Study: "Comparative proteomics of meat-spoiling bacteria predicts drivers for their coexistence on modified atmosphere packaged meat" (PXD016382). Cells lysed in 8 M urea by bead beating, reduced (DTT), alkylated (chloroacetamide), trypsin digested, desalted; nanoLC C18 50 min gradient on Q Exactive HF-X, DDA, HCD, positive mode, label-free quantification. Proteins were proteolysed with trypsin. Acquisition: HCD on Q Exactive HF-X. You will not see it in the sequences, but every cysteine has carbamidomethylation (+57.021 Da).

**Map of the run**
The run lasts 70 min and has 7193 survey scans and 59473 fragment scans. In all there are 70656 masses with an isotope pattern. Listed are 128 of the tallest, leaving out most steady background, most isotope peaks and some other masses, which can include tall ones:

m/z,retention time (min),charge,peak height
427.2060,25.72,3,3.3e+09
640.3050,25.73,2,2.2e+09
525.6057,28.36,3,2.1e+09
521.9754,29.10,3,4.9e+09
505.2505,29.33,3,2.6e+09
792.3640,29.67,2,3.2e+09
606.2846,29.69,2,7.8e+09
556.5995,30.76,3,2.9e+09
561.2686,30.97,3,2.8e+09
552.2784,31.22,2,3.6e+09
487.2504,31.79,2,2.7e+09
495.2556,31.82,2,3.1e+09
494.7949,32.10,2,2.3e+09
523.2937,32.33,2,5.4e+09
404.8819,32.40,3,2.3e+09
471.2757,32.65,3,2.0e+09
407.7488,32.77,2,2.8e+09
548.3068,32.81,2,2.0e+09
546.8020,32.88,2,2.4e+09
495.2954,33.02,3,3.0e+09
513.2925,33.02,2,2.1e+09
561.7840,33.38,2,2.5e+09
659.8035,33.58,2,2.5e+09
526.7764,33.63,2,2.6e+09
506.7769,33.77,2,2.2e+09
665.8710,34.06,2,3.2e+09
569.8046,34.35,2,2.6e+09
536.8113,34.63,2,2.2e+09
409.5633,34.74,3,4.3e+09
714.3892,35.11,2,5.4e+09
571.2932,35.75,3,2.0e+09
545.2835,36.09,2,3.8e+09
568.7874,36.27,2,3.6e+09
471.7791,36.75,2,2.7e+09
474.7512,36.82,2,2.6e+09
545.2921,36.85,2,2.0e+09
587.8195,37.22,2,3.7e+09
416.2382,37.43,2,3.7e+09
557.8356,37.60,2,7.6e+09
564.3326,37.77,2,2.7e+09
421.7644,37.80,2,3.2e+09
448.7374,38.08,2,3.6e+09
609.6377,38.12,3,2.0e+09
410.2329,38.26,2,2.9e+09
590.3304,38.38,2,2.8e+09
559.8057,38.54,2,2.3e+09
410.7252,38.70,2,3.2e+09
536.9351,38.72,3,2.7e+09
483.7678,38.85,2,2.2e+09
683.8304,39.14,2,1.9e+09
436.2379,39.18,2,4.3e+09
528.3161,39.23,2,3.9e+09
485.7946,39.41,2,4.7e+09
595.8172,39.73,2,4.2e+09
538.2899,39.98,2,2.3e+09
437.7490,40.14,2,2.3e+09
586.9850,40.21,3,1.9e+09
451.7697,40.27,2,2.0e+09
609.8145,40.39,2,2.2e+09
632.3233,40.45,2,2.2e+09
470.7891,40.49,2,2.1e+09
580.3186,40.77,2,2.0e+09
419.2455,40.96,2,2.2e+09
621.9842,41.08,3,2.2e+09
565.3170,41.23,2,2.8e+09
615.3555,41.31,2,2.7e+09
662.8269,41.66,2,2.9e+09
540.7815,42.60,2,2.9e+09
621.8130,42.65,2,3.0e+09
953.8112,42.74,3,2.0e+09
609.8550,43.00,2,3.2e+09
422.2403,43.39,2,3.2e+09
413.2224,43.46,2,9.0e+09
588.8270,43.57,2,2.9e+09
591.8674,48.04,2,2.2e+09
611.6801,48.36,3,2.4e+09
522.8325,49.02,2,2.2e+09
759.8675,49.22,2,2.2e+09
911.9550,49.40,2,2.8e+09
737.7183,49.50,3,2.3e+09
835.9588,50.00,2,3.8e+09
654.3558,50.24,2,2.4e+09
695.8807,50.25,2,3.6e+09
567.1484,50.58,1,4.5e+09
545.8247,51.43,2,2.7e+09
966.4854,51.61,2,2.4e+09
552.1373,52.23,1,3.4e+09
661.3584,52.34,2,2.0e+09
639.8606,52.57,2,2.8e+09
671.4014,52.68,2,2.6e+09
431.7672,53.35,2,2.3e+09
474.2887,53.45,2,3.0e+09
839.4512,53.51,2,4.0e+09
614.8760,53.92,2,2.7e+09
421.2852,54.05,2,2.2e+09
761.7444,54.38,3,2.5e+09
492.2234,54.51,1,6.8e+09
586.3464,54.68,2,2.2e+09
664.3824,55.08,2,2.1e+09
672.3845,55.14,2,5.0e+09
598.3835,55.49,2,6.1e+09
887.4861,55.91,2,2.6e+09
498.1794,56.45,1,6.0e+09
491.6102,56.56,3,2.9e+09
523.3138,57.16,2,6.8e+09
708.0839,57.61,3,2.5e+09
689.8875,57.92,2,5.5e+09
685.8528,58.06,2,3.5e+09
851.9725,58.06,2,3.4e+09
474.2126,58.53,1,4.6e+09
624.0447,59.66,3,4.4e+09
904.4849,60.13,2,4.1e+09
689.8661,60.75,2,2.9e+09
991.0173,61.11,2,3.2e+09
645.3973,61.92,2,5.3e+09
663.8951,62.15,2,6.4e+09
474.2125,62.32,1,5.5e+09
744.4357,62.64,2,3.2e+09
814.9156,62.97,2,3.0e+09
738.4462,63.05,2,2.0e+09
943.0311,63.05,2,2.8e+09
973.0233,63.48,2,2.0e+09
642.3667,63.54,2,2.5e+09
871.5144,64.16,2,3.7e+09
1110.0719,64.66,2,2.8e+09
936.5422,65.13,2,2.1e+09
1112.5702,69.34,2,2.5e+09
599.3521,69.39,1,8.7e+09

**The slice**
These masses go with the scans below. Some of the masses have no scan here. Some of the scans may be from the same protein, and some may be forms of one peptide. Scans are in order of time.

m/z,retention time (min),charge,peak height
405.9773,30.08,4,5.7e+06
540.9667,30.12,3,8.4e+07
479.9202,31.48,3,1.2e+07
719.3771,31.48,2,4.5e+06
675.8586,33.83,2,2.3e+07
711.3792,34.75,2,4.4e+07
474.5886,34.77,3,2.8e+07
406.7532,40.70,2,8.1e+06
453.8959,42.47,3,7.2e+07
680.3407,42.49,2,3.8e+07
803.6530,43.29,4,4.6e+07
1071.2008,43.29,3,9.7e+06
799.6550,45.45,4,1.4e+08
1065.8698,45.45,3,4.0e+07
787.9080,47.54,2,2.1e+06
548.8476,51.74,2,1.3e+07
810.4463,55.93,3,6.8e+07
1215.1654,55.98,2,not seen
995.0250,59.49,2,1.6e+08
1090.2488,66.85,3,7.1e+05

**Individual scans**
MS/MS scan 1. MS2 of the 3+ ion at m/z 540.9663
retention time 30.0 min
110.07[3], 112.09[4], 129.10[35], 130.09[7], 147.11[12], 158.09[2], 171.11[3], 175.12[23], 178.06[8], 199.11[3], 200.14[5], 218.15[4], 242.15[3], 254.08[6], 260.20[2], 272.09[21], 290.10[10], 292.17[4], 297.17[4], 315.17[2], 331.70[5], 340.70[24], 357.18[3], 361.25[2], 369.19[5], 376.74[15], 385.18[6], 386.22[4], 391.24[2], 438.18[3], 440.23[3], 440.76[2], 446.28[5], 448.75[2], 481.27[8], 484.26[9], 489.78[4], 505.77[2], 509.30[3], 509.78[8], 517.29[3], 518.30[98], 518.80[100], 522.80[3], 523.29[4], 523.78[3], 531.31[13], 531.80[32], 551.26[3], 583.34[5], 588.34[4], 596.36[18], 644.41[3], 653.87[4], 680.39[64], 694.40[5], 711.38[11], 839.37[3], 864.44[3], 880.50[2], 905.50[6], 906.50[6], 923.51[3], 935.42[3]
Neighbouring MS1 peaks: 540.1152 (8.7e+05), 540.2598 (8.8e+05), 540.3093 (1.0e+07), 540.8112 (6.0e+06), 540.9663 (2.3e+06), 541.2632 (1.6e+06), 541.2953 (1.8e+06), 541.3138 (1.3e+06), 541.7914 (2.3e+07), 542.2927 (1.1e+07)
Suggested sequence: AKDMGTGKEQTITIK
Reliability: 0.90
Annotated peaks:
110.07[3] unassigned, 112.09[4] unassigned, 129.10[35] y1-H2O+, 130.09[7] y1-NH3+, 147.11[12] y1+, 158.09[2] unassigned, 171.11[3] unassigned, 175.12[23] unassigned, 178.06[8] unassigned, 199.11[3] unassigned, 200.14[5] b2+, 218.15[4] unassigned, 242.15[3] unassigned, 254.08[6] unassigned, 260.20[2] y2+, 272.09[21] unassigned, 290.10[10] unassigned, 292.17[4] unassigned, 297.17[4] unassigned, 315.17[2] b3+, 331.70[5] unassigned, 340.70[24] unassigned, 357.18[3] unassigned, 361.25[2] y3+, 369.19[5] unassigned, 376.74[15] unassigned, 385.18[6] unassigned, 386.22[4] unassigned, 391.24[2] unassigned, 438.18[3] unassigned, 440.23[3] unassigned, 440.76[2] unassigned, 446.28[5] unassigned, 448.75[2] unassigned, 481.27[8] unassigned, 484.26[9] unassigned, 489.78[4] unassigned, 505.77[2] unassigned, 509.30[3] unassigned, 509.78[8] unassigned, 517.29[3] y14+++, 518.30[98] unassigned, 518.80[100] unassigned, 522.80[3] unassigned, 523.29[4] unassigned, 523.78[3] unassigned, 531.31[13] unassigned, 531.80[32] unassigned, 551.26[3] unassigned, 583.34[5] unassigned, 588.34[4] y11++, 596.36[18] unassigned, 644.41[3] unassigned, 653.87[4] y12++, 680.39[64] unassigned, 694.40[5] unassigned, 711.38[11] y13++, 839.37[3] unassigned, 864.44[3] unassigned, 880.50[2] unassigned, 905.50[6] unassigned, 906.50[6] unassigned, 923.51[3] unassigned, 935.42[3] unassigned

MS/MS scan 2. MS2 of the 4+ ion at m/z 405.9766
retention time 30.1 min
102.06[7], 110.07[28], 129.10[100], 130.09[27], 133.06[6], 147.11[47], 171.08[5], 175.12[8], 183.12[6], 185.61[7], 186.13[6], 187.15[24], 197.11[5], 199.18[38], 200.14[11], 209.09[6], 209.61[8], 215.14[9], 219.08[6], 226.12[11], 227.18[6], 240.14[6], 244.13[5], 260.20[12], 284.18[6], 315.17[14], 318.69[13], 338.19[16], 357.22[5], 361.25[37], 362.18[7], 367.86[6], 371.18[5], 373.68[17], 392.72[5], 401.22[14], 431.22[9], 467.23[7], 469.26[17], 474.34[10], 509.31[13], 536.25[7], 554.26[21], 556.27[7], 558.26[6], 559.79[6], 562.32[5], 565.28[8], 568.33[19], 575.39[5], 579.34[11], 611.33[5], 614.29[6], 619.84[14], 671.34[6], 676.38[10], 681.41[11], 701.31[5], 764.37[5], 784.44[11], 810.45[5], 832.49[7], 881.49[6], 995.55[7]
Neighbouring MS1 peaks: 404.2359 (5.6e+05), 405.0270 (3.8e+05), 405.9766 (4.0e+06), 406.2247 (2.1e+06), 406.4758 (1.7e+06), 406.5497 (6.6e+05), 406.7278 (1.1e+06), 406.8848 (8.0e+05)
The same neutral mass as scan 1, at another charge and at about the same time. Shared peaks include scan 1's b2+, b3+, y1+, y2+ and y3+.
Suggested sequence: AKDMGTGKEQTITIK
Reliability: 0.99
Annotated peaks:
102.06[7] Imm-E, 110.07[28] unassigned, 129.10[100] y1-H2O+, 130.09[27] y1-NH3+, 133.06[6] unassigned, 147.11[47] y1+, 171.08[5] unassigned, 175.12[8] unassigned, 183.12[6] b2-NH3+, 185.61[7] unassigned, 186.13[6] unassigned, 187.15[24] unassigned, 197.11[5] unassigned, 199.18[38] unassigned, 200.14[11] b2+, 209.09[6] unassigned, 209.61[8] unassigned, 215.14[9] unassigned, 219.08[6] unassigned, 226.12[11] unassigned, 227.18[6] unassigned, 240.14[6] unassigned, 244.13[5] unassigned, 260.20[12] y2+, 284.18[6] unassigned, 315.17[14] b3+, 318.69[13] unassigned, 338.19[16] unassigned, 357.22[5] unassigned, 361.25[37] y3+, 362.18[7] unassigned, 367.86[6] unassigned, 371.18[5] unassigned, 373.68[17] unassigned, 392.72[5] unassigned, 401.22[14] unassigned, 431.22[9] unassigned, 467.23[7] unassigned, 469.26[17] unassigned, 474.34[10] y4+, 509.31[13] y9++, 536.25[7] unassigned, 554.26[21] unassigned, 556.27[7] unassigned, 558.26[6] unassigned, 559.79[6] unassigned, 562.32[5] unassigned, 565.28[8] b11-H2O++, 568.33[19] unassigned, 575.39[5] y5+, 579.34[11] y11-H2O++, 611.33[5] unassigned, 614.29[6] unassigned, 619.84[14] unassigned, 671.34[6] unassigned, 676.38[10] unassigned, 681.41[11] unassigned, 701.31[5] unassigned, 764.37[5] unassigned, 784.44[11] unassigned, 810.45[5] unassigned, 832.49[7] y7+, 881.49[6] unassigned, 995.55[7] unassigned

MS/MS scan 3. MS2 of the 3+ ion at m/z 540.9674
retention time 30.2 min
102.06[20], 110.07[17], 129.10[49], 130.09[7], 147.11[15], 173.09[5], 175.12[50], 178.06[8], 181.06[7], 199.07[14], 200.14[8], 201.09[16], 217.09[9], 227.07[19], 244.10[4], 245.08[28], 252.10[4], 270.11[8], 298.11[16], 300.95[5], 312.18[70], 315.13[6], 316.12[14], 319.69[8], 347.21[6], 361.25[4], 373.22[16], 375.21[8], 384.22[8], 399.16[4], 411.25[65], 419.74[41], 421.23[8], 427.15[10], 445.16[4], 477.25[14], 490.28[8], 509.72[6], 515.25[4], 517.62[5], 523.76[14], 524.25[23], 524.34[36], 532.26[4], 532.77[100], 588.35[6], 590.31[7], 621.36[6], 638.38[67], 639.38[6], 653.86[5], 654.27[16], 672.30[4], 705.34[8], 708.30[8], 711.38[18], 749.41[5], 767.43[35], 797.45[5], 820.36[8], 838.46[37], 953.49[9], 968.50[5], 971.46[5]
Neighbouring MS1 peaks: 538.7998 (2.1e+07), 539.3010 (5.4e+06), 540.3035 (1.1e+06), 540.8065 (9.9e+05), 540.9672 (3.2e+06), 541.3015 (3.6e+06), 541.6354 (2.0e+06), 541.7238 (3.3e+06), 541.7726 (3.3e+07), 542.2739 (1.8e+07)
The same neutral mass as scan 2, at another charge and at about the same time. The peaks in common include scan 2's b2+, y1+ and y3+.
Suggested sequence: AKDMGTGKEQTITIK
Reliability: 0.90
Annotated peaks:
102.06[20] Imm-E, 110.07[17] unassigned, 129.10[49] y1-H2O+, 130.09[7] y1-NH3+, 147.11[15] y1+, 173.09[5] unassigned, 175.12[50] unassigned, 178.06[8] unassigned, 181.06[7] unassigned, 199.07[14] unassigned, 200.14[8] b2+, 201.09[16] unassigned, 217.09[9] unassigned, 227.07[19] unassigned, 244.10[4] unassigned, 245.08[28] unassigned, 252.10[4] unassigned, 270.11[8] unassigned, 298.11[16] unassigned, 300.95[5] unassigned, 312.18[70] unassigned, 315.13[6] unassigned, 316.12[14] unassigned, 319.69[8] unassigned, 347.21[6] unassigned, 361.25[4] y3+, 373.22[16] unassigned, 375.21[8] unassigned, 384.22[8] unassigned, 399.16[4] unassigned, 411.25[65] unassigned, 419.74[41] unassigned, 421.23[8] unassigned, 427.15[10] unassigned, 445.16[4] unassigned, 477.25[14] unassigned, 490.28[8] unassigned, 509.72[6] unassigned, 515.25[4] b10-NH3++, 517.62[5] unassigned, 523.76[14] b10++, 524.25[23] unassigned, 524.34[36] unassigned, 532.26[4] unassigned, 532.77[100] unassigned, 588.35[6] y11++, 590.31[7] unassigned, 621.36[6] unassigned, 638.38[67] unassigned, 639.38[6] unassigned, 653.86[5] y12++, 654.27[16] unassigned, 672.30[4] unassigned, 705.34[8] unassigned, 708.30[8] unassigned, 711.38[18] y13++, 749.41[5] unassigned, 767.43[35] unassigned, 797.45[5] unassigned, 820.36[8] unassigned, 838.46[37] unassigned, 953.49[9] unassigned, 968.50[5] unassigned, 971.46[5] unassigned

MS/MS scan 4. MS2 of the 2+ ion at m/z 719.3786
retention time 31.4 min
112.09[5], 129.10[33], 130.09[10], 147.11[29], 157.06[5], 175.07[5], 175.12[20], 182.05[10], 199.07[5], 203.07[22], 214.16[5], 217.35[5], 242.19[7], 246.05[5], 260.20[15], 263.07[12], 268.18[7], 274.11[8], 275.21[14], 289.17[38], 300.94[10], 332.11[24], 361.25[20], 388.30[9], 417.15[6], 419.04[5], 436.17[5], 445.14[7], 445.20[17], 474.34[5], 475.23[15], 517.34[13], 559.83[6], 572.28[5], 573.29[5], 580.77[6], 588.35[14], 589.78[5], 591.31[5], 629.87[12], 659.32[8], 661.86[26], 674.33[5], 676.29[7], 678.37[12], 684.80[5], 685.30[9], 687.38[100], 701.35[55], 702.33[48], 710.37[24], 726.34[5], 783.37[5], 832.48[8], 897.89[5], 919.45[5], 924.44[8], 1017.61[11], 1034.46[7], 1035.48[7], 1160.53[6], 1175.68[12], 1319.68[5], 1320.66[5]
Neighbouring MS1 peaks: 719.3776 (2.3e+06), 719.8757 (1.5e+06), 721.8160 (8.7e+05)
Relative to scan 1, this peptide measures about 183.13 Da lighter. Recurring here: that scan's y1+, y2+, y3+ and y11++.
Suggested sequence: DM[+15.9949]GTGKEQTITIK
Reliability: 0.99
Annotated peaks:
112.09[5] unassigned, 129.10[33] y1-H2O+, 130.09[10] y1-NH3+, 147.11[29] y1+, 157.06[5] unassigned, 175.07[5] unassigned, 175.12[20] unassigned, 182.05[10] unassigned, 199.07[5] b2-CH4SO+, 203.07[22] unassigned, 214.16[5] unassigned, 217.35[5] unassigned, 242.19[7] y2-H2O+, 246.05[5] unassigned, 260.20[15] y2+, 263.07[12] b2+, 268.18[7] unassigned, 274.11[8] unassigned, 275.21[14] unassigned, 289.17[38] unassigned, 300.94[10] unassigned, 332.11[24] unassigned, 361.25[20] y3+, 388.30[9] unassigned, 417.15[6] unassigned, 419.04[5] unassigned, 436.17[5] unassigned, 445.14[7] unassigned, 445.20[17] unassigned, 474.34[5] y4+, 475.23[15] unassigned, 517.34[13] unassigned, 559.83[6] y10++, 572.28[5] unassigned, 573.29[5] unassigned, 580.77[6] b11-H2O++, 588.35[14] y11++, 589.78[5] b11++, 591.31[5] unassigned, 629.87[12] y12-CH4SO++, 659.32[8] unassigned, 661.86[26] y12++, 674.33[5] unassigned, 676.29[7] unassigned, 678.37[12] unassigned, 684.80[5] unassigned, 685.30[9] unassigned, 687.38[100] p-CH4SO++, 701.35[55] unassigned, 702.33[48] unassigned, 710.37[24] p-H2O++, 726.34[5] unassigned, 783.37[5] unassigned, 832.48[8] y7+, 897.89[5] unassigned, 919.45[5] unassigned, 924.44[8] unassigned, 1017.61[11] y9+, 1034.46[7] unassigned, 1035.48[7] unassigned, 1160.53[6] b11-H2O+, 1175.68[12] y11+, 1319.68[5] unassigned, 1320.66[5] unassigned

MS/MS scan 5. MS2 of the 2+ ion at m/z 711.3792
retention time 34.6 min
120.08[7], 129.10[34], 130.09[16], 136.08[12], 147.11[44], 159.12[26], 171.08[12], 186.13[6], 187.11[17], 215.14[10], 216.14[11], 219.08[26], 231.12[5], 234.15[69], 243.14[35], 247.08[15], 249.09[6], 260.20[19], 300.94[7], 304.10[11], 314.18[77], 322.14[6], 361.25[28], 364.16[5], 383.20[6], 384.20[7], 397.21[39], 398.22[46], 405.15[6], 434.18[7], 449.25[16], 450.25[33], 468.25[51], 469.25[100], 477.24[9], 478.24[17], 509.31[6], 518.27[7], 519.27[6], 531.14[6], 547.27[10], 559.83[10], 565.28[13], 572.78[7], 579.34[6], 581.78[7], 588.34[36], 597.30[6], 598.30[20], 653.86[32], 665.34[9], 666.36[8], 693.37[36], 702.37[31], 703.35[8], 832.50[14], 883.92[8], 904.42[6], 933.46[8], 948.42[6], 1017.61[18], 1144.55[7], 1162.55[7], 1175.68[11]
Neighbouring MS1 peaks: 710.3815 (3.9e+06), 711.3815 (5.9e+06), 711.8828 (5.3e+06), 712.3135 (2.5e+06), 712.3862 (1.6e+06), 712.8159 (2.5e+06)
Against scan 4, this peptide measures about 16.00 Da lighter. Recurring here: scan 4's y1+, y2+, y3+, y9+, y10++, y11+ and y11++. Shifted by that mass, divided by the ion's charge: that scan's b2+ to 247.08, b11++ to 581.78, y12++ to 653.86.
Suggested sequence: DMGTGKEQTITIK
Reliability: 0.99
Annotated peaks:
120.08[7] unassigned, 129.10[34] y1-H2O+, 130.09[16] y1-NH3+, 136.08[12] unassigned, 147.11[44] y1+, 159.12[26] unassigned, 171.08[12] unassigned, 186.13[6] unassigned, 187.11[17] unassigned, 215.14[10] unassigned, 216.14[11] unassigned, 219.08[26] a2+, 231.12[5] unassigned, 234.15[69] unassigned, 243.14[35] unassigned, 247.08[15] b2+, 249.09[6] unassigned, 260.20[19] y2+, 300.94[7] unassigned, 304.10[11] b3+, 314.18[77] unassigned, 322.14[6] unassigned, 361.25[28] y3+, 364.16[5] unassigned, 383.20[6] unassigned, 384.20[7] unassigned, 397.21[39] unassigned, 398.22[46] unassigned, 405.15[6] b4+, 434.18[7] unassigned, 449.25[16] unassigned, 450.25[33] unassigned, 468.25[51] unassigned, 469.25[100] unassigned, 477.24[9] unassigned, 478.24[17] unassigned, 509.31[6] y9++, 518.27[7] unassigned, 519.27[6] unassigned, 531.14[6] unassigned, 547.27[10] unassigned, 559.83[10] y10++, 565.28[13] unassigned, 572.78[7] b11-H2O++, 579.34[6] y11-H2O++, 581.78[7] b11++, 588.34[36] y11++, 597.30[6] unassigned, 598.30[20] unassigned, 653.86[32] y12++, 665.34[9] unassigned, 666.36[8] unassigned, 693.37[36] unassigned, 702.37[31] p-H2O++, 703.35[8] unassigned, 832.50[14] unassigned, 883.92[8] unassigned, 904.42[6] unassigned, 933.46[8] unassigned, 948.42[6] b9+, 1017.61[18] y9+, 1144.55[7] b11-H2O+, 1162.55[7] b11+, 1175.68[11] y11+

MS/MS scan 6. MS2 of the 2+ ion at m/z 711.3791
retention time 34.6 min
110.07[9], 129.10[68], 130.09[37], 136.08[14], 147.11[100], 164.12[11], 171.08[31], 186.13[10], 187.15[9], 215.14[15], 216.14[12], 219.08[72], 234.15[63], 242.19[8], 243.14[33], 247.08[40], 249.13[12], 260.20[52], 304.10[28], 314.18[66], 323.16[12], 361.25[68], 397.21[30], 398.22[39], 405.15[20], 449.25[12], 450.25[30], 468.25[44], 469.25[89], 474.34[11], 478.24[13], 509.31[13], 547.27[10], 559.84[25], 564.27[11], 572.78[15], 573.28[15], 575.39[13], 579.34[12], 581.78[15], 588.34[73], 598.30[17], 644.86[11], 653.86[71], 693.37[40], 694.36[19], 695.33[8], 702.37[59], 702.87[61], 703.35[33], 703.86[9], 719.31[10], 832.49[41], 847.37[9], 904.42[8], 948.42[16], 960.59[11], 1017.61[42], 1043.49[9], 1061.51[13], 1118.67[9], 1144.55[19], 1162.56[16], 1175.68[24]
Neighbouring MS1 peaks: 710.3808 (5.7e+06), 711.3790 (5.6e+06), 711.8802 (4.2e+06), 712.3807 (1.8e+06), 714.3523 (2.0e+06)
The same precursor as scan 5 and at about the same time. Recurring here: that scan's y2+, y3+, y9+, y9++, y10++, y11+, y11++ and y12++.
Suggested sequence: DMGTGKEQTITIK
Reliability: 0.99
Annotated peaks:
110.07[9] unassigned, 129.10[68] y1-H2O+, 130.09[37] y1-NH3+, 136.08[14] unassigned, 147.11[100] y1+, 164.12[11] unassigned, 171.08[31] unassigned, 186.13[10] internal GK, 187.15[9] internal TI-CO, 215.14[15] internal TI, 216.14[12] unassigned, 219.08[72] a2+, 234.15[63] unassigned, 242.19[8] y2-H2O+, 243.14[33] unassigned, 247.08[40] b2+, 249.13[12] unassigned, 260.20[52] y2+, 304.10[28] b3+, 314.18[66] unassigned, 323.16[12] unassigned, 361.25[68] y3+, 397.21[30] unassigned, 398.22[39] unassigned, 405.15[20] b4+, 449.25[12] unassigned, 450.25[30] unassigned, 468.25[44] unassigned, 469.25[89] unassigned, 474.34[11] y4+, 478.24[13] unassigned, 509.31[13] y9++, 547.27[10] unassigned, 559.84[25] y10++, 564.27[11] unassigned, 572.78[15] b11-H2O++, 573.28[15] b11-H2O++ isotope, 575.39[13] y5+, 579.34[12] y11-H2O++, 581.78[15] b11++, 588.34[73] y11++, 598.30[17] unassigned, 644.86[11] y12-H2O++, 653.86[71] y12++, 693.37[40] unassigned, 694.36[19] unassigned, 695.33[8] unassigned, 702.37[59] p-H2O++, 702.87[61] p-H2O++ isotope, 703.35[33] unassigned, 703.86[9] unassigned, 719.31[10] b7+, 832.49[41] y7+, 847.37[9] b8+, 904.42[8] unassigned, 948.42[16] b9+, 960.59[11] y8+, 1017.61[42] y9+, 1043.49[9] b10-H2O+, 1061.51[13] b10+, 1118.67[9] unassigned, 1144.55[19] b11-H2O+, 1162.56[16] b11+, 1175.68[24] y11+

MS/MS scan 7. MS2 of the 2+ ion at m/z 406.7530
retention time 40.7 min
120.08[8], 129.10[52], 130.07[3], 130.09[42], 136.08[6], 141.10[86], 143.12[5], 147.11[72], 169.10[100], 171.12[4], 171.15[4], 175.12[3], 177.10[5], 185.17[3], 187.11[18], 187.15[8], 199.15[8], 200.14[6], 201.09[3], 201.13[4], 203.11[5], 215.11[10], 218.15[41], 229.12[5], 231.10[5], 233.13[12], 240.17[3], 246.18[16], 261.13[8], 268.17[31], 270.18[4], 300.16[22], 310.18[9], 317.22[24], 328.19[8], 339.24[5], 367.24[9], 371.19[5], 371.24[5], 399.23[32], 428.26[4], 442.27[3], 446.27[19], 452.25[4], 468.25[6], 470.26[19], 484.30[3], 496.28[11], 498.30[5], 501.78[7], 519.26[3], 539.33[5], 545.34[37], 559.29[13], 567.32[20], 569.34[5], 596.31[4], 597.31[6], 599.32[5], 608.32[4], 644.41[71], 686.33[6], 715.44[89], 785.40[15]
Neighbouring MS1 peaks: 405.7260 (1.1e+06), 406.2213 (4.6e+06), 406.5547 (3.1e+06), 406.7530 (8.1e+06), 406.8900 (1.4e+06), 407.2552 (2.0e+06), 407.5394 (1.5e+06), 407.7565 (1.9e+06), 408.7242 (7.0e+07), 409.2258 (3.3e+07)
Suggested sequence: PAVVEAVK
Reliability: 0.99
Annotated peaks:
120.08[8] unassigned, 129.10[52] y1-H2O+, 130.07[3] unassigned, 130.09[42] y1-NH3+, 136.08[6] unassigned, 141.10[86] a2+, 143.12[5] internal AV-CO, 147.11[72] y1+, 169.10[100] b2+, 171.12[4] internal AV, 171.15[4] internal VV-CO, 175.12[3] unassigned, 177.10[5] unassigned, 185.17[3] unassigned, 187.11[18] unassigned, 187.15[8] unassigned, 199.15[8] internal VV, 200.14[6] unassigned, 201.09[3] internal EA, 201.13[4] internal VE-CO, 203.11[5] unassigned, 215.11[10] unassigned, 218.15[41] unassigned, 229.12[5] internal VE, 231.10[5] unassigned, 233.13[12] unassigned, 240.17[3] a3+, 246.18[16] y2+, 261.13[8] unassigned, 268.17[31] b3+, 270.18[4] internal AVV, 300.16[22] internal VEA, 310.18[9] internal VVE-H2O, 317.22[24] y3+, 328.19[8] internal VVE, 339.24[5] a4+, 367.24[9] b4+, 371.19[5] unassigned, 371.24[5] unassigned, 399.23[32] internal AVVE, 428.26[4] y4-H2O+, 442.27[3] unassigned, 446.27[19] y4+, 452.25[4] unassigned, 468.25[6] unassigned, 470.26[19] unassigned, 484.30[3] unassigned, 496.28[11] b5+, 498.30[5] unassigned, 501.78[7] unassigned, 519.26[3] unassigned, 539.33[5] a6+, 545.34[37] y5+, 559.29[13] unassigned, 567.32[20] b6+, 569.34[5] unassigned, 596.31[4] unassigned, 597.31[6] unassigned, 599.32[5] unassigned, 608.32[4] unassigned, 644.41[71] y6+, 686.33[6] unassigned, 715.44[89] y7+, 785.40[15] unassigned

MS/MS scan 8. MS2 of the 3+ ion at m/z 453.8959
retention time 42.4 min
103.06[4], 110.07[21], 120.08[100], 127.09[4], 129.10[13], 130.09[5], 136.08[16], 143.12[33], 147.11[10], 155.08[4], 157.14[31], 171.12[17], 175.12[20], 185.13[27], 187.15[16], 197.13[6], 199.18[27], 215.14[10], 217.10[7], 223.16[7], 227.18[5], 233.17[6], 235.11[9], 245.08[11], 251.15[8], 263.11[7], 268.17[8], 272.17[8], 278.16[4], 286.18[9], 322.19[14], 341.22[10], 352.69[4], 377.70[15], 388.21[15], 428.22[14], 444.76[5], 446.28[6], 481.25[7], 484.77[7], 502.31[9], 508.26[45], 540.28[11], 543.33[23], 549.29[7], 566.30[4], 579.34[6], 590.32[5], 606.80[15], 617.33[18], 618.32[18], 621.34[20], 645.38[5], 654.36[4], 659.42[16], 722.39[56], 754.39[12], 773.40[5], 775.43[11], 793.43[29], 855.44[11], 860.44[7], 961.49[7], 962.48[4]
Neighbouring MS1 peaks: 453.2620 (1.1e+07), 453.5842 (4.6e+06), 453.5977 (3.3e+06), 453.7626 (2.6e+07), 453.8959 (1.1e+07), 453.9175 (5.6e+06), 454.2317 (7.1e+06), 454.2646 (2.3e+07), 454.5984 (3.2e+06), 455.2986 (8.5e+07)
Suggested sequence: FDELTHDLVDR
Reliability: 0.99
Annotated peaks:
103.06[4] unassigned, 110.07[21] Imm-H, 120.08[100] Imm-F, 127.09[4] unassigned, 129.10[13] unassigned, 130.09[5] unassigned, 136.08[16] unassigned, 143.12[33] unassigned, 147.11[10] unassigned, 155.08[4] unassigned, 157.14[31] unassigned, 171.12[17] unassigned, 175.12[20] y1+, 185.13[27] unassigned, 187.15[16] unassigned, 197.13[6] unassigned, 199.18[27] unassigned, 215.14[10] unassigned, 217.10[7] unassigned, 223.16[7] unassigned, 227.18[5] unassigned, 233.17[6] unassigned, 235.11[9] a2+, 245.08[11] unassigned, 251.15[8] unassigned, 263.11[7] b2+, 268.17[8] unassigned, 272.17[8] unassigned, 278.16[4] unassigned, 286.18[9] unassigned, 322.19[14] unassigned, 341.22[10] unassigned, 352.69[4] unassigned, 377.70[15] y6++, 388.21[15] unassigned, 428.22[14] y7++, 444.76[5] unassigned, 446.28[6] unassigned, 481.25[7] internal ELTH, 484.77[7] y8++, 502.31[9] y4+, 508.26[45] unassigned, 540.28[11] y9-H2O++, 543.33[23] unassigned, 549.29[7] y9++, 566.30[4] unassigned, 579.34[6] unassigned, 590.32[5] unassigned, 606.80[15] y10++, 617.33[18] y5+, 618.32[18] unassigned, 621.34[20] unassigned, 645.38[5] unassigned, 654.36[4] unassigned, 659.42[16] unassigned, 722.39[56] unassigned, 754.39[12] y6+, 773.40[5] unassigned, 775.43[11] unassigned, 793.43[29] unassigned, 855.44[11] y7+, 860.44[7] unassigned, 961.49[7] unassigned, 962.48[4] unassigned

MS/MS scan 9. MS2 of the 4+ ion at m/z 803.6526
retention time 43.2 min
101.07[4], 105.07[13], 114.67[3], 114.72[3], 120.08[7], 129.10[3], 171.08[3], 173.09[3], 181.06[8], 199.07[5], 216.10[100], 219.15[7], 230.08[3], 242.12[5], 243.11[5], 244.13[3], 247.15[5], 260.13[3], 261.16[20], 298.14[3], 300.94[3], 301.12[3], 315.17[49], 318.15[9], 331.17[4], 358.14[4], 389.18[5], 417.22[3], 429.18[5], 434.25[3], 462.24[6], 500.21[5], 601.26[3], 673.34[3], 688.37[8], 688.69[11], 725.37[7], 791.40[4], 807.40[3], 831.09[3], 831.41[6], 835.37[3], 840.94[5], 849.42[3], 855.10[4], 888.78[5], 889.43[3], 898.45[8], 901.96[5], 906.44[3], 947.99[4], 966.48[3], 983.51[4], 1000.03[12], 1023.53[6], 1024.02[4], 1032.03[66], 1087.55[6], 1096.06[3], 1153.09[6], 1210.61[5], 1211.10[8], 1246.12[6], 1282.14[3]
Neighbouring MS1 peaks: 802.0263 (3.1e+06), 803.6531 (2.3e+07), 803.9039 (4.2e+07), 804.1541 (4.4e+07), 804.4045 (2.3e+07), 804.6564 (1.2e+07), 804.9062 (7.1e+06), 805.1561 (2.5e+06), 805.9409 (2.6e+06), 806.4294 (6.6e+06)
Suggested sequence: SQVFSTAADNQPAVDVHVLQGERPM[+15.9949]AADNK
Reliability: 0.90
Annotated peaks:
101.07[4] Imm-Q, 105.07[13] unassigned, 114.67[3] unassigned, 114.72[3] unassigned, 120.08[7] Imm-F, 129.10[3] y1-H2O+, 171.08[3] unassigned, 173.09[3] internal TA, 181.06[8] unassigned, 199.07[5] b2-NH3+, 216.10[100] b2+, 219.15[7] internal VF-CO, 230.08[3] internal DN, 242.12[5] internal STA-H2O, 243.11[5] internal NQ, 244.13[3] y2-NH3+, 247.15[5] internal VF, 260.13[3] internal STA, 261.16[20] y2+, 298.14[3] b3-NH3+, 300.94[3] unassigned, 301.12[3] internal ADN, 315.17[49] b3+, 318.15[9] unassigned, 331.17[4] internal STAA, 358.14[4] internal DNQ, 389.18[5] unassigned, 417.22[3] unassigned, 429.18[5] internal ADNQ, 434.25[3] a4+, 462.24[6] b4+, 500.21[5] unassigned, 601.26[3] unassigned, 673.34[3] y12++, 688.37[8] unassigned, 688.69[11] unassigned, 725.37[7] unassigned, 791.40[4] y14++, 807.40[3] y22+++, 831.09[3] y23+++, 831.41[6] unassigned, 835.37[3] unassigned, 840.94[5] y15++, 849.42[3] unassigned, 855.10[4] unassigned, 888.78[5] unassigned, 889.43[3] unassigned, 898.45[8] y16++, 901.96[5] unassigned, 906.44[3] unassigned, 947.99[4] y17++, 966.48[3] y27+++, 983.51[4] y18++, 1000.03[12] y19-CH4SO++, 1023.53[6] unassigned, 1024.02[4] unassigned, 1032.03[66] y19++, 1087.55[6] y20-NH3++, 1096.06[3] y20++, 1153.09[6] y21++, 1210.61[5] y22++, 1211.10[8] unassigned, 1246.12[6] y23++, 1282.14[3] unassigned

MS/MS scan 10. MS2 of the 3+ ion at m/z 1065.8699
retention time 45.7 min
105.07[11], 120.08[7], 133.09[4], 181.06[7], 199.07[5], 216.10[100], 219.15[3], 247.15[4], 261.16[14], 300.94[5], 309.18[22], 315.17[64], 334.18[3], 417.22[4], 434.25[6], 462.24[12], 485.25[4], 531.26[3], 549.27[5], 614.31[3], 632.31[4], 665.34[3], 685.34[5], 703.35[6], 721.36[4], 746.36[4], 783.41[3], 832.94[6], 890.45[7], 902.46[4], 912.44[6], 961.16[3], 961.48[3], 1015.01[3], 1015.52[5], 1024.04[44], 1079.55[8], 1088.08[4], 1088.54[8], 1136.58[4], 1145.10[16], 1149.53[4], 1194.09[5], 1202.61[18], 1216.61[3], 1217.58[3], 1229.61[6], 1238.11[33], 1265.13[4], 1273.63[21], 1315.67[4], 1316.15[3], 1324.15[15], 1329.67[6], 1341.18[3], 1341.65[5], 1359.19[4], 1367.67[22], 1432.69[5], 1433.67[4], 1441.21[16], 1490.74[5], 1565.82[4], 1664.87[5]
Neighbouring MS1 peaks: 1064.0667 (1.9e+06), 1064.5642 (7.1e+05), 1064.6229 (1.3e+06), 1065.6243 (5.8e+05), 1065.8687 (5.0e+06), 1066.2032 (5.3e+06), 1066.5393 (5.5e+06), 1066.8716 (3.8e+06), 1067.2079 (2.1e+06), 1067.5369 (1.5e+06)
Compared with scan 9, the neutral mass is about 15.99 Da lighter. The peaks in common include that scan's b2+, b3+, b4+ and y2+. Moved by the same mass, divided by the ion's charge: that scan's y12++ to 665.34, y14++ to 783.41, y15++ to 832.94, y16++ to 890.45, y19++ to 1024.04.
Suggested sequence: SQVFSTAADNQPAVDVHVLQGERPMAADNK
Reliability: 0.99
Annotated peaks:
105.07[11] unassigned, 120.08[7] Imm-F, 133.09[4] unassigned, 181.06[7] unassigned, 199.07[5] b2-NH3+, 216.10[100] b2+, 219.15[3] internal VF-CO, 247.15[4] internal VF, 261.16[14] y2+, 300.94[5] unassigned, 309.18[22] unassigned, 315.17[64] b3+, 334.18[3] internal VFS, 417.22[4] unassigned, 434.25[6] a4+, 462.24[12] b4+, 485.25[4] unassigned, 531.26[3] b5-H2O+, 549.27[5] b5+, 614.31[3] unassigned, 632.31[4] b6-H2O+, 665.34[3] y12++, 685.34[5] unassigned, 703.35[6] b7-H2O+, 721.36[4] b7+, 746.36[4] y7+, 783.41[3] y14++, 832.94[6] y15++, 890.45[7] y16++, 902.46[4] y8+, 912.44[6] unassigned, 961.16[3] unassigned, 961.48[3] unassigned, 1015.01[3] y19-H2O++, 1015.52[5] y19-NH3++, 1024.04[44] y19++, 1079.55[8] y20-NH3++, 1088.08[4] y20++, 1088.54[8] y10+, 1136.58[4] y21-NH3++, 1145.10[16] y21++, 1149.53[4] b11+, 1194.09[5] y22-NH3++, 1202.61[18] y22++, 1216.61[3] b23-H2O++, 1217.58[3] unassigned, 1229.61[6] y23-NH3++, 1238.11[33] y23++, 1265.13[4] b24-H2O++, 1273.63[21] y24++, 1315.67[4] y25-NH3++, 1316.15[3] unassigned, 1324.15[15] y25++, 1329.67[6] y12+, 1341.18[3] unassigned, 1341.65[5] unassigned, 1359.19[4] y26-NH3++, 1367.67[22] y26++, 1432.69[5] y27-NH3++, 1433.67[4] unassigned, 1441.21[16] y27++, 1490.74[5] y28++, 1565.82[4] y14+, 1664.87[5] y15+

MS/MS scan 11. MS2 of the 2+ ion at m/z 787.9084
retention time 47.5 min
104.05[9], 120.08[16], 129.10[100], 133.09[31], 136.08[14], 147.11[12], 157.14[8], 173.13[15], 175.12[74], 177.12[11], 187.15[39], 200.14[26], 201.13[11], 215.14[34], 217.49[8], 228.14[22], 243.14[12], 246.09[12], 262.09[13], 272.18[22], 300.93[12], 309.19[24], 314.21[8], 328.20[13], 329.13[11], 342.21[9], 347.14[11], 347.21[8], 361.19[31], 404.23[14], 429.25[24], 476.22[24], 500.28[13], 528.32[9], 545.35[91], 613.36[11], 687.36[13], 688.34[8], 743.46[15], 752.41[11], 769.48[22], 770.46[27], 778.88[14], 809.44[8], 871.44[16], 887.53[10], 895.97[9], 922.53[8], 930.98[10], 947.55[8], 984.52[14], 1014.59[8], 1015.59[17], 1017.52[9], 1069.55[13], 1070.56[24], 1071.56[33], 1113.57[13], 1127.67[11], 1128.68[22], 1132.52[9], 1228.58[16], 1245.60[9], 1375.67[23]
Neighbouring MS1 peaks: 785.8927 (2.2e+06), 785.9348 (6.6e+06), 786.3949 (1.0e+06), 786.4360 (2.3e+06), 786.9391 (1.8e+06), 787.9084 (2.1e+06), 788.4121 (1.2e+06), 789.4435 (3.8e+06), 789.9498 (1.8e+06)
Suggested sequence: AKFDELTH[+15.9949]DLVDR
Reliability: 0.70
Annotated peaks:
104.05[9] unassigned, 120.08[16] Imm-F, 129.10[100] unassigned, 133.09[31] unassigned, 136.08[14] unassigned, 147.11[12] unassigned, 157.14[8] unassigned, 173.13[15] unassigned, 175.12[74] y1+, 177.12[11] unassigned, 187.15[39] unassigned, 200.14[26] b2+, 201.13[11] unassigned, 215.14[34] unassigned, 217.49[8] unassigned, 228.14[22] unassigned, 243.14[12] unassigned, 246.09[12] unassigned, 262.09[13] unassigned, 272.18[22] unassigned, 300.93[12] unassigned, 309.19[24] unassigned, 314.21[8] unassigned, 328.20[13] unassigned, 329.13[11] unassigned, 342.21[9] unassigned, 347.14[11] unassigned, 347.21[8] b3+, 361.19[31] unassigned, 404.23[14] unassigned, 429.25[24] unassigned, 476.22[24] unassigned, 500.28[13] unassigned, 528.32[9] unassigned, 545.35[91] unassigned, 613.36[11] unassigned, 687.36[13] unassigned, 688.34[8] y11++, 743.46[15] unassigned, 752.41[11] unassigned, 769.48[22] unassigned, 770.46[27] unassigned, 778.88[14] unassigned, 809.44[8] unassigned, 871.44[16] y7+, 887.53[10] unassigned, 895.97[9] unassigned, 922.53[8] unassigned, 930.98[10] unassigned, 947.55[8] unassigned, 984.52[14] y8+, 1014.59[8] unassigned, 1015.59[17] unassigned, 1017.52[9] unassigned, 1069.55[13] unassigned, 1070.56[24] unassigned, 1071.56[33] unassigned, 1113.57[13] y9+, 1127.67[11] unassigned, 1128.68[22] unassigned, 1132.52[9] unassigned, 1228.58[16] unassigned, 1245.60[9] unassigned, 1375.67[23] y11+

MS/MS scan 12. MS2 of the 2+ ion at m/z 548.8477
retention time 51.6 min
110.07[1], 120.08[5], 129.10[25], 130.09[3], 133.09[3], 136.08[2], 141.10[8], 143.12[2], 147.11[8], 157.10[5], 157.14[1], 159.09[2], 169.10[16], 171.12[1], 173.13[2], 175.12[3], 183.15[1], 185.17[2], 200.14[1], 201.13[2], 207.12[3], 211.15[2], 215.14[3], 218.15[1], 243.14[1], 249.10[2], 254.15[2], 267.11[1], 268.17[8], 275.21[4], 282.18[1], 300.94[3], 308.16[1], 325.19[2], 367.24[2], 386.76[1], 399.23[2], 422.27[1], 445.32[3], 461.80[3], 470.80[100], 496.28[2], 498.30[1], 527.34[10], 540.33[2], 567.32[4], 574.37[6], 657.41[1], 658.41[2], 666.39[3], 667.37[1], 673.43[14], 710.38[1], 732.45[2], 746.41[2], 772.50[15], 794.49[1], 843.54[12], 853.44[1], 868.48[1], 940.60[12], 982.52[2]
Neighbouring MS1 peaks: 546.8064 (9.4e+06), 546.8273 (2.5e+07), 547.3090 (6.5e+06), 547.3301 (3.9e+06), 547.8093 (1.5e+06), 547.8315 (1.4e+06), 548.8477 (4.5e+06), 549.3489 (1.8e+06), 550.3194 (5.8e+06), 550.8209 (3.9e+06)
Suggested sequence: [+43.0058]-IPAVVEAVKK
Reliability: 0.85
Annotated peaks:
110.07[1] unassigned, 120.08[5] unassigned, 129.10[25] a1+, 130.09[3] y1-NH3+, 133.09[3] unassigned, 136.08[2] unassigned, 141.10[8] internal PA-CO, 143.12[2] internal AV-CO, 147.11[8] y1+, 157.10[5] b1+, 157.14[1] unassigned, 159.09[2] unassigned, 169.10[16] internal PA, 171.12[1] internal AV, 173.13[2] unassigned, 175.12[3] unassigned, 183.15[1] unassigned, 185.17[2] unassigned, 200.14[1] unassigned, 201.13[2] unassigned, 207.12[3] unassigned, 211.15[2] unassigned, 215.14[3] unassigned, 218.15[1] unassigned, 243.14[1] unassigned, 249.10[2] unassigned, 254.15[2] b2+, 267.11[1] unassigned, 268.17[8] internal PAV, 275.21[4] y2+, 282.18[1] unassigned, 300.94[3] unassigned, 308.16[1] unassigned, 325.19[2] b3+, 367.24[2] internal PAVV, 386.76[1] y7++, 399.23[2] internal AVVE, 422.27[1] y8++, 445.32[3] y4+, 461.80[3] y9-H2O++, 470.80[100] y9++, 496.28[2] internal PAVVE, 498.30[1] unassigned, 527.34[10] unassigned, 540.33[2] p-NH3++, 567.32[4] internal PAVVEA, 574.37[6] y5+, 657.41[1] unassigned, 658.41[2] unassigned, 666.39[3] unassigned, 667.37[1] unassigned, 673.43[14] y6+, 710.38[1] unassigned, 732.45[2] unassigned, 746.41[2] unassigned, 772.50[15] y7+, 794.49[1] unassigned, 843.54[12] y8+, 853.44[1] unassigned, 868.48[1] unassigned, 940.60[12] y9+, 982.52[2] unassigned

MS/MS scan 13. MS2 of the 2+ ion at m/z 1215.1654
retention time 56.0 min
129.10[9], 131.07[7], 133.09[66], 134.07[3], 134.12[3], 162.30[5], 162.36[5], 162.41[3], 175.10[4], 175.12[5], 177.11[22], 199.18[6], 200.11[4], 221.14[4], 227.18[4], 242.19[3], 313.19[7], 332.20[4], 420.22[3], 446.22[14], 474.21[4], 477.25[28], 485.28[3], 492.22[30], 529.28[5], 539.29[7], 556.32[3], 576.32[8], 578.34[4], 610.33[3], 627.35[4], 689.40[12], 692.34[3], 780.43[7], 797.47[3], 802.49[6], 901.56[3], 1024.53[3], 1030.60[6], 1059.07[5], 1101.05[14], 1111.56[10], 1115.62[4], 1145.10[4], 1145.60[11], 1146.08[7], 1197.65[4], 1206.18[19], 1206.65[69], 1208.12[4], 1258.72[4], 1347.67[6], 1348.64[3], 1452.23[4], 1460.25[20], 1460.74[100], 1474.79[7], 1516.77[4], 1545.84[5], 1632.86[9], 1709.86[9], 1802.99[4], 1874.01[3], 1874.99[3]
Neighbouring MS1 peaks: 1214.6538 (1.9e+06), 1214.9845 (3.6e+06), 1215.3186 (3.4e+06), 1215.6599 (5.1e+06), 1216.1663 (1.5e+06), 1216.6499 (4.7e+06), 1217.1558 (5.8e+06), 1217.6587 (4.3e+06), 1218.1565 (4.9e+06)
Suggested sequence: QALKDAGLSASEIDEVILVGGSTR
Reliability: 0.99
Annotated peaks:
129.10[9] unassigned, 131.07[7] unassigned, 133.09[66] unassigned, 134.07[3] unassigned, 134.12[3] unassigned, 162.30[5] unassigned, 162.36[5] unassigned, 162.41[3] unassigned, 175.10[4] unassigned, 175.12[5] y1+, 177.11[22] unassigned, 199.18[6] unassigned, 200.11[4] b2+, 221.14[4] unassigned, 227.18[4] unassigned, 242.19[3] unassigned, 313.19[7] b3+, 332.20[4] unassigned, 420.22[3] y4+, 446.22[14] unassigned, 474.21[4] unassigned, 477.25[28] y5+, 485.28[3] unassigned, 492.22[30] unassigned, 529.28[5] unassigned, 539.29[7] b5-NH3+, 556.32[3] b5+, 576.32[8] y6+, 578.34[4] unassigned, 610.33[3] b6-NH3+, 627.35[4] b6+, 689.40[12] y7+, 692.34[3] unassigned, 780.43[7] b8-NH3+, 797.47[3] b8+, 802.49[6] y8+, 901.56[3] y9+, 1024.53[3] unassigned, 1030.60[6] y10+, 1059.07[5] y21++, 1101.05[14] unassigned, 1111.56[10] unassigned, 1115.62[4] y22++, 1145.10[4] unassigned, 1145.60[11] unassigned, 1146.08[7] unassigned, 1197.65[4] unassigned, 1206.18[19] unassigned, 1206.65[69] p-NH3++, 1208.12[4] unassigned, 1258.72[4] y12+, 1347.67[6] unassigned, 1348.64[3] unassigned, 1452.23[4] unassigned, 1460.25[20] unassigned, 1460.74[100] unassigned, 1474.79[7] y14+, 1516.77[4] unassigned, 1545.84[5] y15+, 1632.86[9] y16+, 1709.86[9] unassigned, 1802.99[4] y18+, 1874.01[3] y19+, 1874.99[3] unassigned

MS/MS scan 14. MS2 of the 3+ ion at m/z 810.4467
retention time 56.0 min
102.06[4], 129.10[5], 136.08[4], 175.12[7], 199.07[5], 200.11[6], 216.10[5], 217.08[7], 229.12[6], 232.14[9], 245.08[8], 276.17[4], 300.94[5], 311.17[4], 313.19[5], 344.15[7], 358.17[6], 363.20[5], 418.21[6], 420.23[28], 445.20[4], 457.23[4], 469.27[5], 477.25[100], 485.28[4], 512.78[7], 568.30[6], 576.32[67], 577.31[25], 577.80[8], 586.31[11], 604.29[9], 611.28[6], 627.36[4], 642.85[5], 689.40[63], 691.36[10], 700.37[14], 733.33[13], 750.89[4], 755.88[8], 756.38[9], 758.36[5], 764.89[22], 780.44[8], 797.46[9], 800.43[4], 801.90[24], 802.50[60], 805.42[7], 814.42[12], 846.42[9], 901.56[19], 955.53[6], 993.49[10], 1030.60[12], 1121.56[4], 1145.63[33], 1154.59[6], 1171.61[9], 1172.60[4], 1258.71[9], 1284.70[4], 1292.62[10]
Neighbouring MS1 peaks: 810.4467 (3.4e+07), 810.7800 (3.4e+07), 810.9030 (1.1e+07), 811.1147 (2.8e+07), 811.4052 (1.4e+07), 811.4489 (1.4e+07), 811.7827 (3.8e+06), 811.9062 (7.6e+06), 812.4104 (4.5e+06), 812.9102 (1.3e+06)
The same neutral mass as scan 13, in a different charge state and at about the same time. Shared peaks include scan 13's y4+, y5+, y6+, y7+, y8+, y9+, y10+ and y12+.
Suggested sequence: QALKDAGLSASEIDEVILVGGSTR
Reliability: 0.85
Lower-ranked matches: QALKDAGLTASDIDEVILVGGSTR, probability 0.10
Annotated peaks (top candidate):
102.06[4] Imm-E, 129.10[5] unassigned, 136.08[4] unassigned, 175.12[7] y1+, 199.07[5] internal SE-H2O, 200.11[6] b2+, 216.10[5] unassigned, 217.08[7] internal SE, 229.12[6] internal ID, 232.14[9] unassigned, 245.08[8] internal DE, 276.17[4] y2+, 300.94[5] unassigned, 311.17[4] unassigned, 313.19[5] b3+, 344.15[7] internal DEV, 358.17[6] internal EID, 363.20[5] y3+, 418.21[6] unassigned, 420.23[28] y4+, 445.20[4] internal SEID, 457.23[4] internal IDEV, 469.27[5] b10-H2O++, 477.25[100] y5+, 485.28[4] unassigned, 512.78[7] b11-H2O++, 568.30[6] unassigned, 576.32[67] y6+, 577.31[25] unassigned, 577.80[8] unassigned, 586.31[11] b12++, 604.29[9] unassigned, 611.28[6] unassigned, 627.36[4] b6+, 642.85[5] b13++, 689.40[63] y7+, 691.36[10] b14-H2O++, 700.37[14] b14++, 733.33[13] unassigned, 750.89[4] unassigned, 755.88[8] b15-H2O++, 756.38[9] b15-NH3++, 758.36[5] unassigned, 764.89[22] b15++, 780.44[8] b8-NH3+, 797.46[9] b8+, 800.43[4] unassigned, 801.90[24] unassigned, 802.50[60] y8+, 805.42[7] b16-H2O++, 814.42[12] b16++, 846.42[9] unassigned, 901.56[19] y9+, 955.53[6] b10+, 993.49[10] unassigned, 1030.60[12] y10+, 1121.56[4] unassigned, 1145.63[33] y11+, 1154.59[6] b12-NH3+, 1171.61[9] b12+, 1172.60[4] unassigned, 1258.71[9] y12+, 1284.70[4] b13+, 1292.62[10] unassigned
Likely also present: QSIGNQFIEWADGR (2+, m/z 810.90): b2+ (216.10) | y2+ (232.14) | y4+ (418.21) | y5+ (604.29) | y6+ (733.33) | y7+ (846.42) | y8+ (993.49) | y9+ (1121.56) | y11+ (1292.62)

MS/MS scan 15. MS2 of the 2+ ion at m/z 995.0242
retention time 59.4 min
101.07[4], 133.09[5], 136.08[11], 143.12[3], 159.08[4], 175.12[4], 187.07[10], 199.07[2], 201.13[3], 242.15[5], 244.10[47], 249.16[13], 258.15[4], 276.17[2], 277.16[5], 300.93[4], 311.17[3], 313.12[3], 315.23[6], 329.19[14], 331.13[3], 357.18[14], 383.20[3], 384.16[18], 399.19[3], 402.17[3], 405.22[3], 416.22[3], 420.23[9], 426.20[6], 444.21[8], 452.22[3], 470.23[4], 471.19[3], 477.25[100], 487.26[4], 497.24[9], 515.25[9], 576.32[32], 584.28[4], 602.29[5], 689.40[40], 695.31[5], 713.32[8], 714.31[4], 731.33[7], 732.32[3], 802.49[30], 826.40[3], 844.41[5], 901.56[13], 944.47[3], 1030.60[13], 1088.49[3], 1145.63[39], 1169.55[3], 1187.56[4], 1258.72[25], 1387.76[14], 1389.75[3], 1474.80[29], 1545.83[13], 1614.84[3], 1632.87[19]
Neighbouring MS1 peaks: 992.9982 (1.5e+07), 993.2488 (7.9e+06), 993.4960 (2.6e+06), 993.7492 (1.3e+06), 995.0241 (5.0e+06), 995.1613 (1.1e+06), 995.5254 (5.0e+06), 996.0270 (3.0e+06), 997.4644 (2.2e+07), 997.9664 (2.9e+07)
Relative to scan 13, this peptide measures about 440.28 Da lighter. Shared peaks include scan 13's y7+, y8+, y9+, y10+, y12+, y14+, y15+ and y16+. Moved by the same mass: that scan's b6+ to 187.07 (b2+ here), b8+ to 357.18 (b4+ here).
Suggested sequence: DAGLSASEIDEVILVGGSTR
Reliability: 0.99
Annotated peaks:
101.07[4] unassigned, 133.09[5] unassigned, 136.08[11] unassigned, 143.12[3] unassigned, 159.08[4] a2+, 175.12[4] y1+, 187.07[10] b2+, 199.07[2] unassigned, 201.13[3] internal LS, 242.15[5] internal AGL, 244.10[47] b3+, 249.16[13] unassigned, 258.15[4] internal GLS, 276.17[2] y2+, 277.16[5] unassigned, 300.93[4] unassigned, 311.17[3] unassigned, 313.12[3] unassigned, 315.23[6] unassigned, 329.19[14] a4+, 331.13[3] unassigned, 357.18[14] b4+, 383.20[3] unassigned, 384.16[18] unassigned, 399.19[3] unassigned, 402.17[3] unassigned, 405.22[3] unassigned, 416.22[3] a5+, 420.23[9] y4+, 426.20[6] b5-H2O+, 444.21[8] b5+, 452.22[3] unassigned, 470.23[4] unassigned, 471.19[3] unassigned, 477.25[100] y5+, 487.26[4] a6+, 497.24[9] b6-H2O+, 515.25[9] b6+, 576.32[32] y6+, 584.28[4] b7-H2O+, 602.29[5] b7+, 689.40[40] y7+, 695.31[5] unassigned, 713.32[8] b8-H2O+, 714.31[4] unassigned, 731.33[7] b8+, 732.32[3] unassigned, 802.49[30] y8+, 826.40[3] b9-H2O+, 844.41[5] b9+, 901.56[13] y9+, 944.47[3] unassigned, 1030.60[13] y10+, 1088.49[3] b11+, 1145.63[39] y11+, 1169.55[3] b12-H2O+, 1187.56[4] b12+, 1258.72[25] y12+, 1387.76[14] y13+, 1389.75[3] unassigned, 1474.80[29] y14+, 1545.83[13] y15+, 1614.84[3] unassigned, 1632.87[19] y16+

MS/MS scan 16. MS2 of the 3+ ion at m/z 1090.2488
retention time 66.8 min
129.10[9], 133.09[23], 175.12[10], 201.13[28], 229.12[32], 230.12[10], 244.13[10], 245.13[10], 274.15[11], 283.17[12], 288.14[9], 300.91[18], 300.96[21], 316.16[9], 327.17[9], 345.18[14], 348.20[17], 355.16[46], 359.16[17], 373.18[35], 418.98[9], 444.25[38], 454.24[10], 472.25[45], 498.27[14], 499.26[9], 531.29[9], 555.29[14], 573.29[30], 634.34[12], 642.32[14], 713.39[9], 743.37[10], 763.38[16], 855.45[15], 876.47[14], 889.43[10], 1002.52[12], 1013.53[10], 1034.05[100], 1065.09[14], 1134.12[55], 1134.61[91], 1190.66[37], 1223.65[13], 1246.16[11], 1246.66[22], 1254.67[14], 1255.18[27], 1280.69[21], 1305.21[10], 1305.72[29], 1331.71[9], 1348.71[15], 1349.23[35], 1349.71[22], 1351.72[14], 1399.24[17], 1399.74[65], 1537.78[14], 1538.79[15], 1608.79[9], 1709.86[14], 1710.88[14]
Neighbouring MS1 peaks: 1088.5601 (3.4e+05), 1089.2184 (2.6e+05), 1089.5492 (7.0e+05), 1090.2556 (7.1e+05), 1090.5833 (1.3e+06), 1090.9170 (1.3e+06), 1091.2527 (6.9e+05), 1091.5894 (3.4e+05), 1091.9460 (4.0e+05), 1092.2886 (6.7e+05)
Suggested sequence: DLSGVTSTQISLPFITAGEAGPLHLEMNLTR
Reliability: 0.99
Annotated peaks:
129.10[9] unassigned, 133.09[23] unassigned, 175.12[10] y1+, 201.13[28] a2+, 229.12[32] b2+, 230.12[10] internal TQ, 244.13[10] internal SGV, 245.13[10] internal PF, 274.15[11] unassigned, 283.17[12] unassigned, 288.14[9] unassigned, 300.91[18] unassigned, 300.96[21] unassigned, 316.16[9] b3+, 327.17[9] unassigned, 345.18[14] a4+, 348.20[17] unassigned, 355.16[46] b4-H2O+, 359.16[17] internal TAGE, 373.18[35] b4+, 418.98[9] unassigned, 444.25[38] a5+, 454.24[10] b5-H2O+, 472.25[45] b5+, 498.27[14] y8-H2O++, 499.26[9] unassigned, 531.29[9] unassigned, 555.29[14] b6-H2O+, 573.29[30] b6+, 634.34[12] y5+, 642.32[14] b7-H2O+, 713.39[9] unassigned, 743.37[10] b8-H2O+, 763.38[16] y6+, 855.45[15] y16++, 876.47[14] y7+, 889.43[10] b9+, 1002.52[12] b10+, 1013.53[10] y8+, 1034.05[100] y19++, 1065.09[14] unassigned, 1134.12[55] y21++, 1134.61[91] y21++ isotope, 1190.66[37] y22++, 1223.65[13] y10+, 1246.16[11] y23-NH3++, 1246.66[22] y23-NH3++ isotope, 1254.67[14] y23++, 1255.18[27] y23++ isotope, 1280.69[21] y11+, 1305.21[10] y24++, 1305.72[29] unassigned, 1331.71[9] unassigned, 1348.71[15] y25++, 1349.23[35] y25++ isotope, 1349.71[22] unassigned, 1351.72[14] y12+, 1399.24[17] y26++, 1399.74[65] unassigned, 1537.78[14] y14+, 1538.79[15] b30-H2O++, 1608.79[9] unassigned, 1709.86[14] y16+, 1710.88[14] unassigned

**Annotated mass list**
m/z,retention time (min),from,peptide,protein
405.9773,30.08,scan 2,AKDMGTGKEQTITIK,dnaK
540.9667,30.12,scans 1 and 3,AKDMGTGKEQTITIK,dnaK
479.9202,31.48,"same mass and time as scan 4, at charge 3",DM[+15.9949]GTGKEQTITIK,dnaK
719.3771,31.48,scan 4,DM[+15.9949]GTGKEQTITIK,dnaK
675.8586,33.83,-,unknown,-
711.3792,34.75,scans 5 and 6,DMGTGKEQTITIK,dnaK
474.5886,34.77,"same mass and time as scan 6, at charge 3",DMGTGKEQTITIK,dnaK
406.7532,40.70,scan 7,PAVVEAVK,dnaK
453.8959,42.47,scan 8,FDELTHDLVDR,dnaK
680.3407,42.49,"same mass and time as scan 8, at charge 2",FDELTHDLVDR,dnaK
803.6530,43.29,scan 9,SQVFSTAADNQPAVDVHVLQGERPM[+15.9949]AADNK,dnaK
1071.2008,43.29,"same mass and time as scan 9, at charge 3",SQVFSTAADNQPAVDVHVLQGERPM[+15.9949]AADNK,dnaK
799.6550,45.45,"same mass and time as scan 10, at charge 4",SQVFSTAADNQPAVDVHVLQGERPMAADNK,dnaK
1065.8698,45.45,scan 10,SQVFSTAADNQPAVDVHVLQGERPMAADNK,dnaK
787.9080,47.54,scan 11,AKFDELTH[+15.9949]DLVDR (uncertain),"dnaK, if the peptide is right"
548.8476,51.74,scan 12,[+43.0058]-IPAVVEAVKK,dnaK
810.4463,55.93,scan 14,QALKDAGLSASEIDEVILVGGSTR,dnaK
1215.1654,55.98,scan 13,QALKDAGLSASEIDEVILVGGSTR,dnaK
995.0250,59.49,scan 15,DAGLSASEIDEVILVGGSTR,dnaK
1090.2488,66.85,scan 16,DLSGVTSTQISLPFITAGEAGPLHLEMNLTR,dnaK

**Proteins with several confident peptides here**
- Scans 1, 2, 3, 4, 5, 6, 7, 8, 9, 10, 12, 13, 14, 15 and 16: 9 peptides of Chaperone protein DnaK (dnaK, A0A7Z8G4H6). These scans cover residues 243-273, 276-286, 293-326, 394-423 and 459-473 of its 608 residues. Scan 11 may belong here too.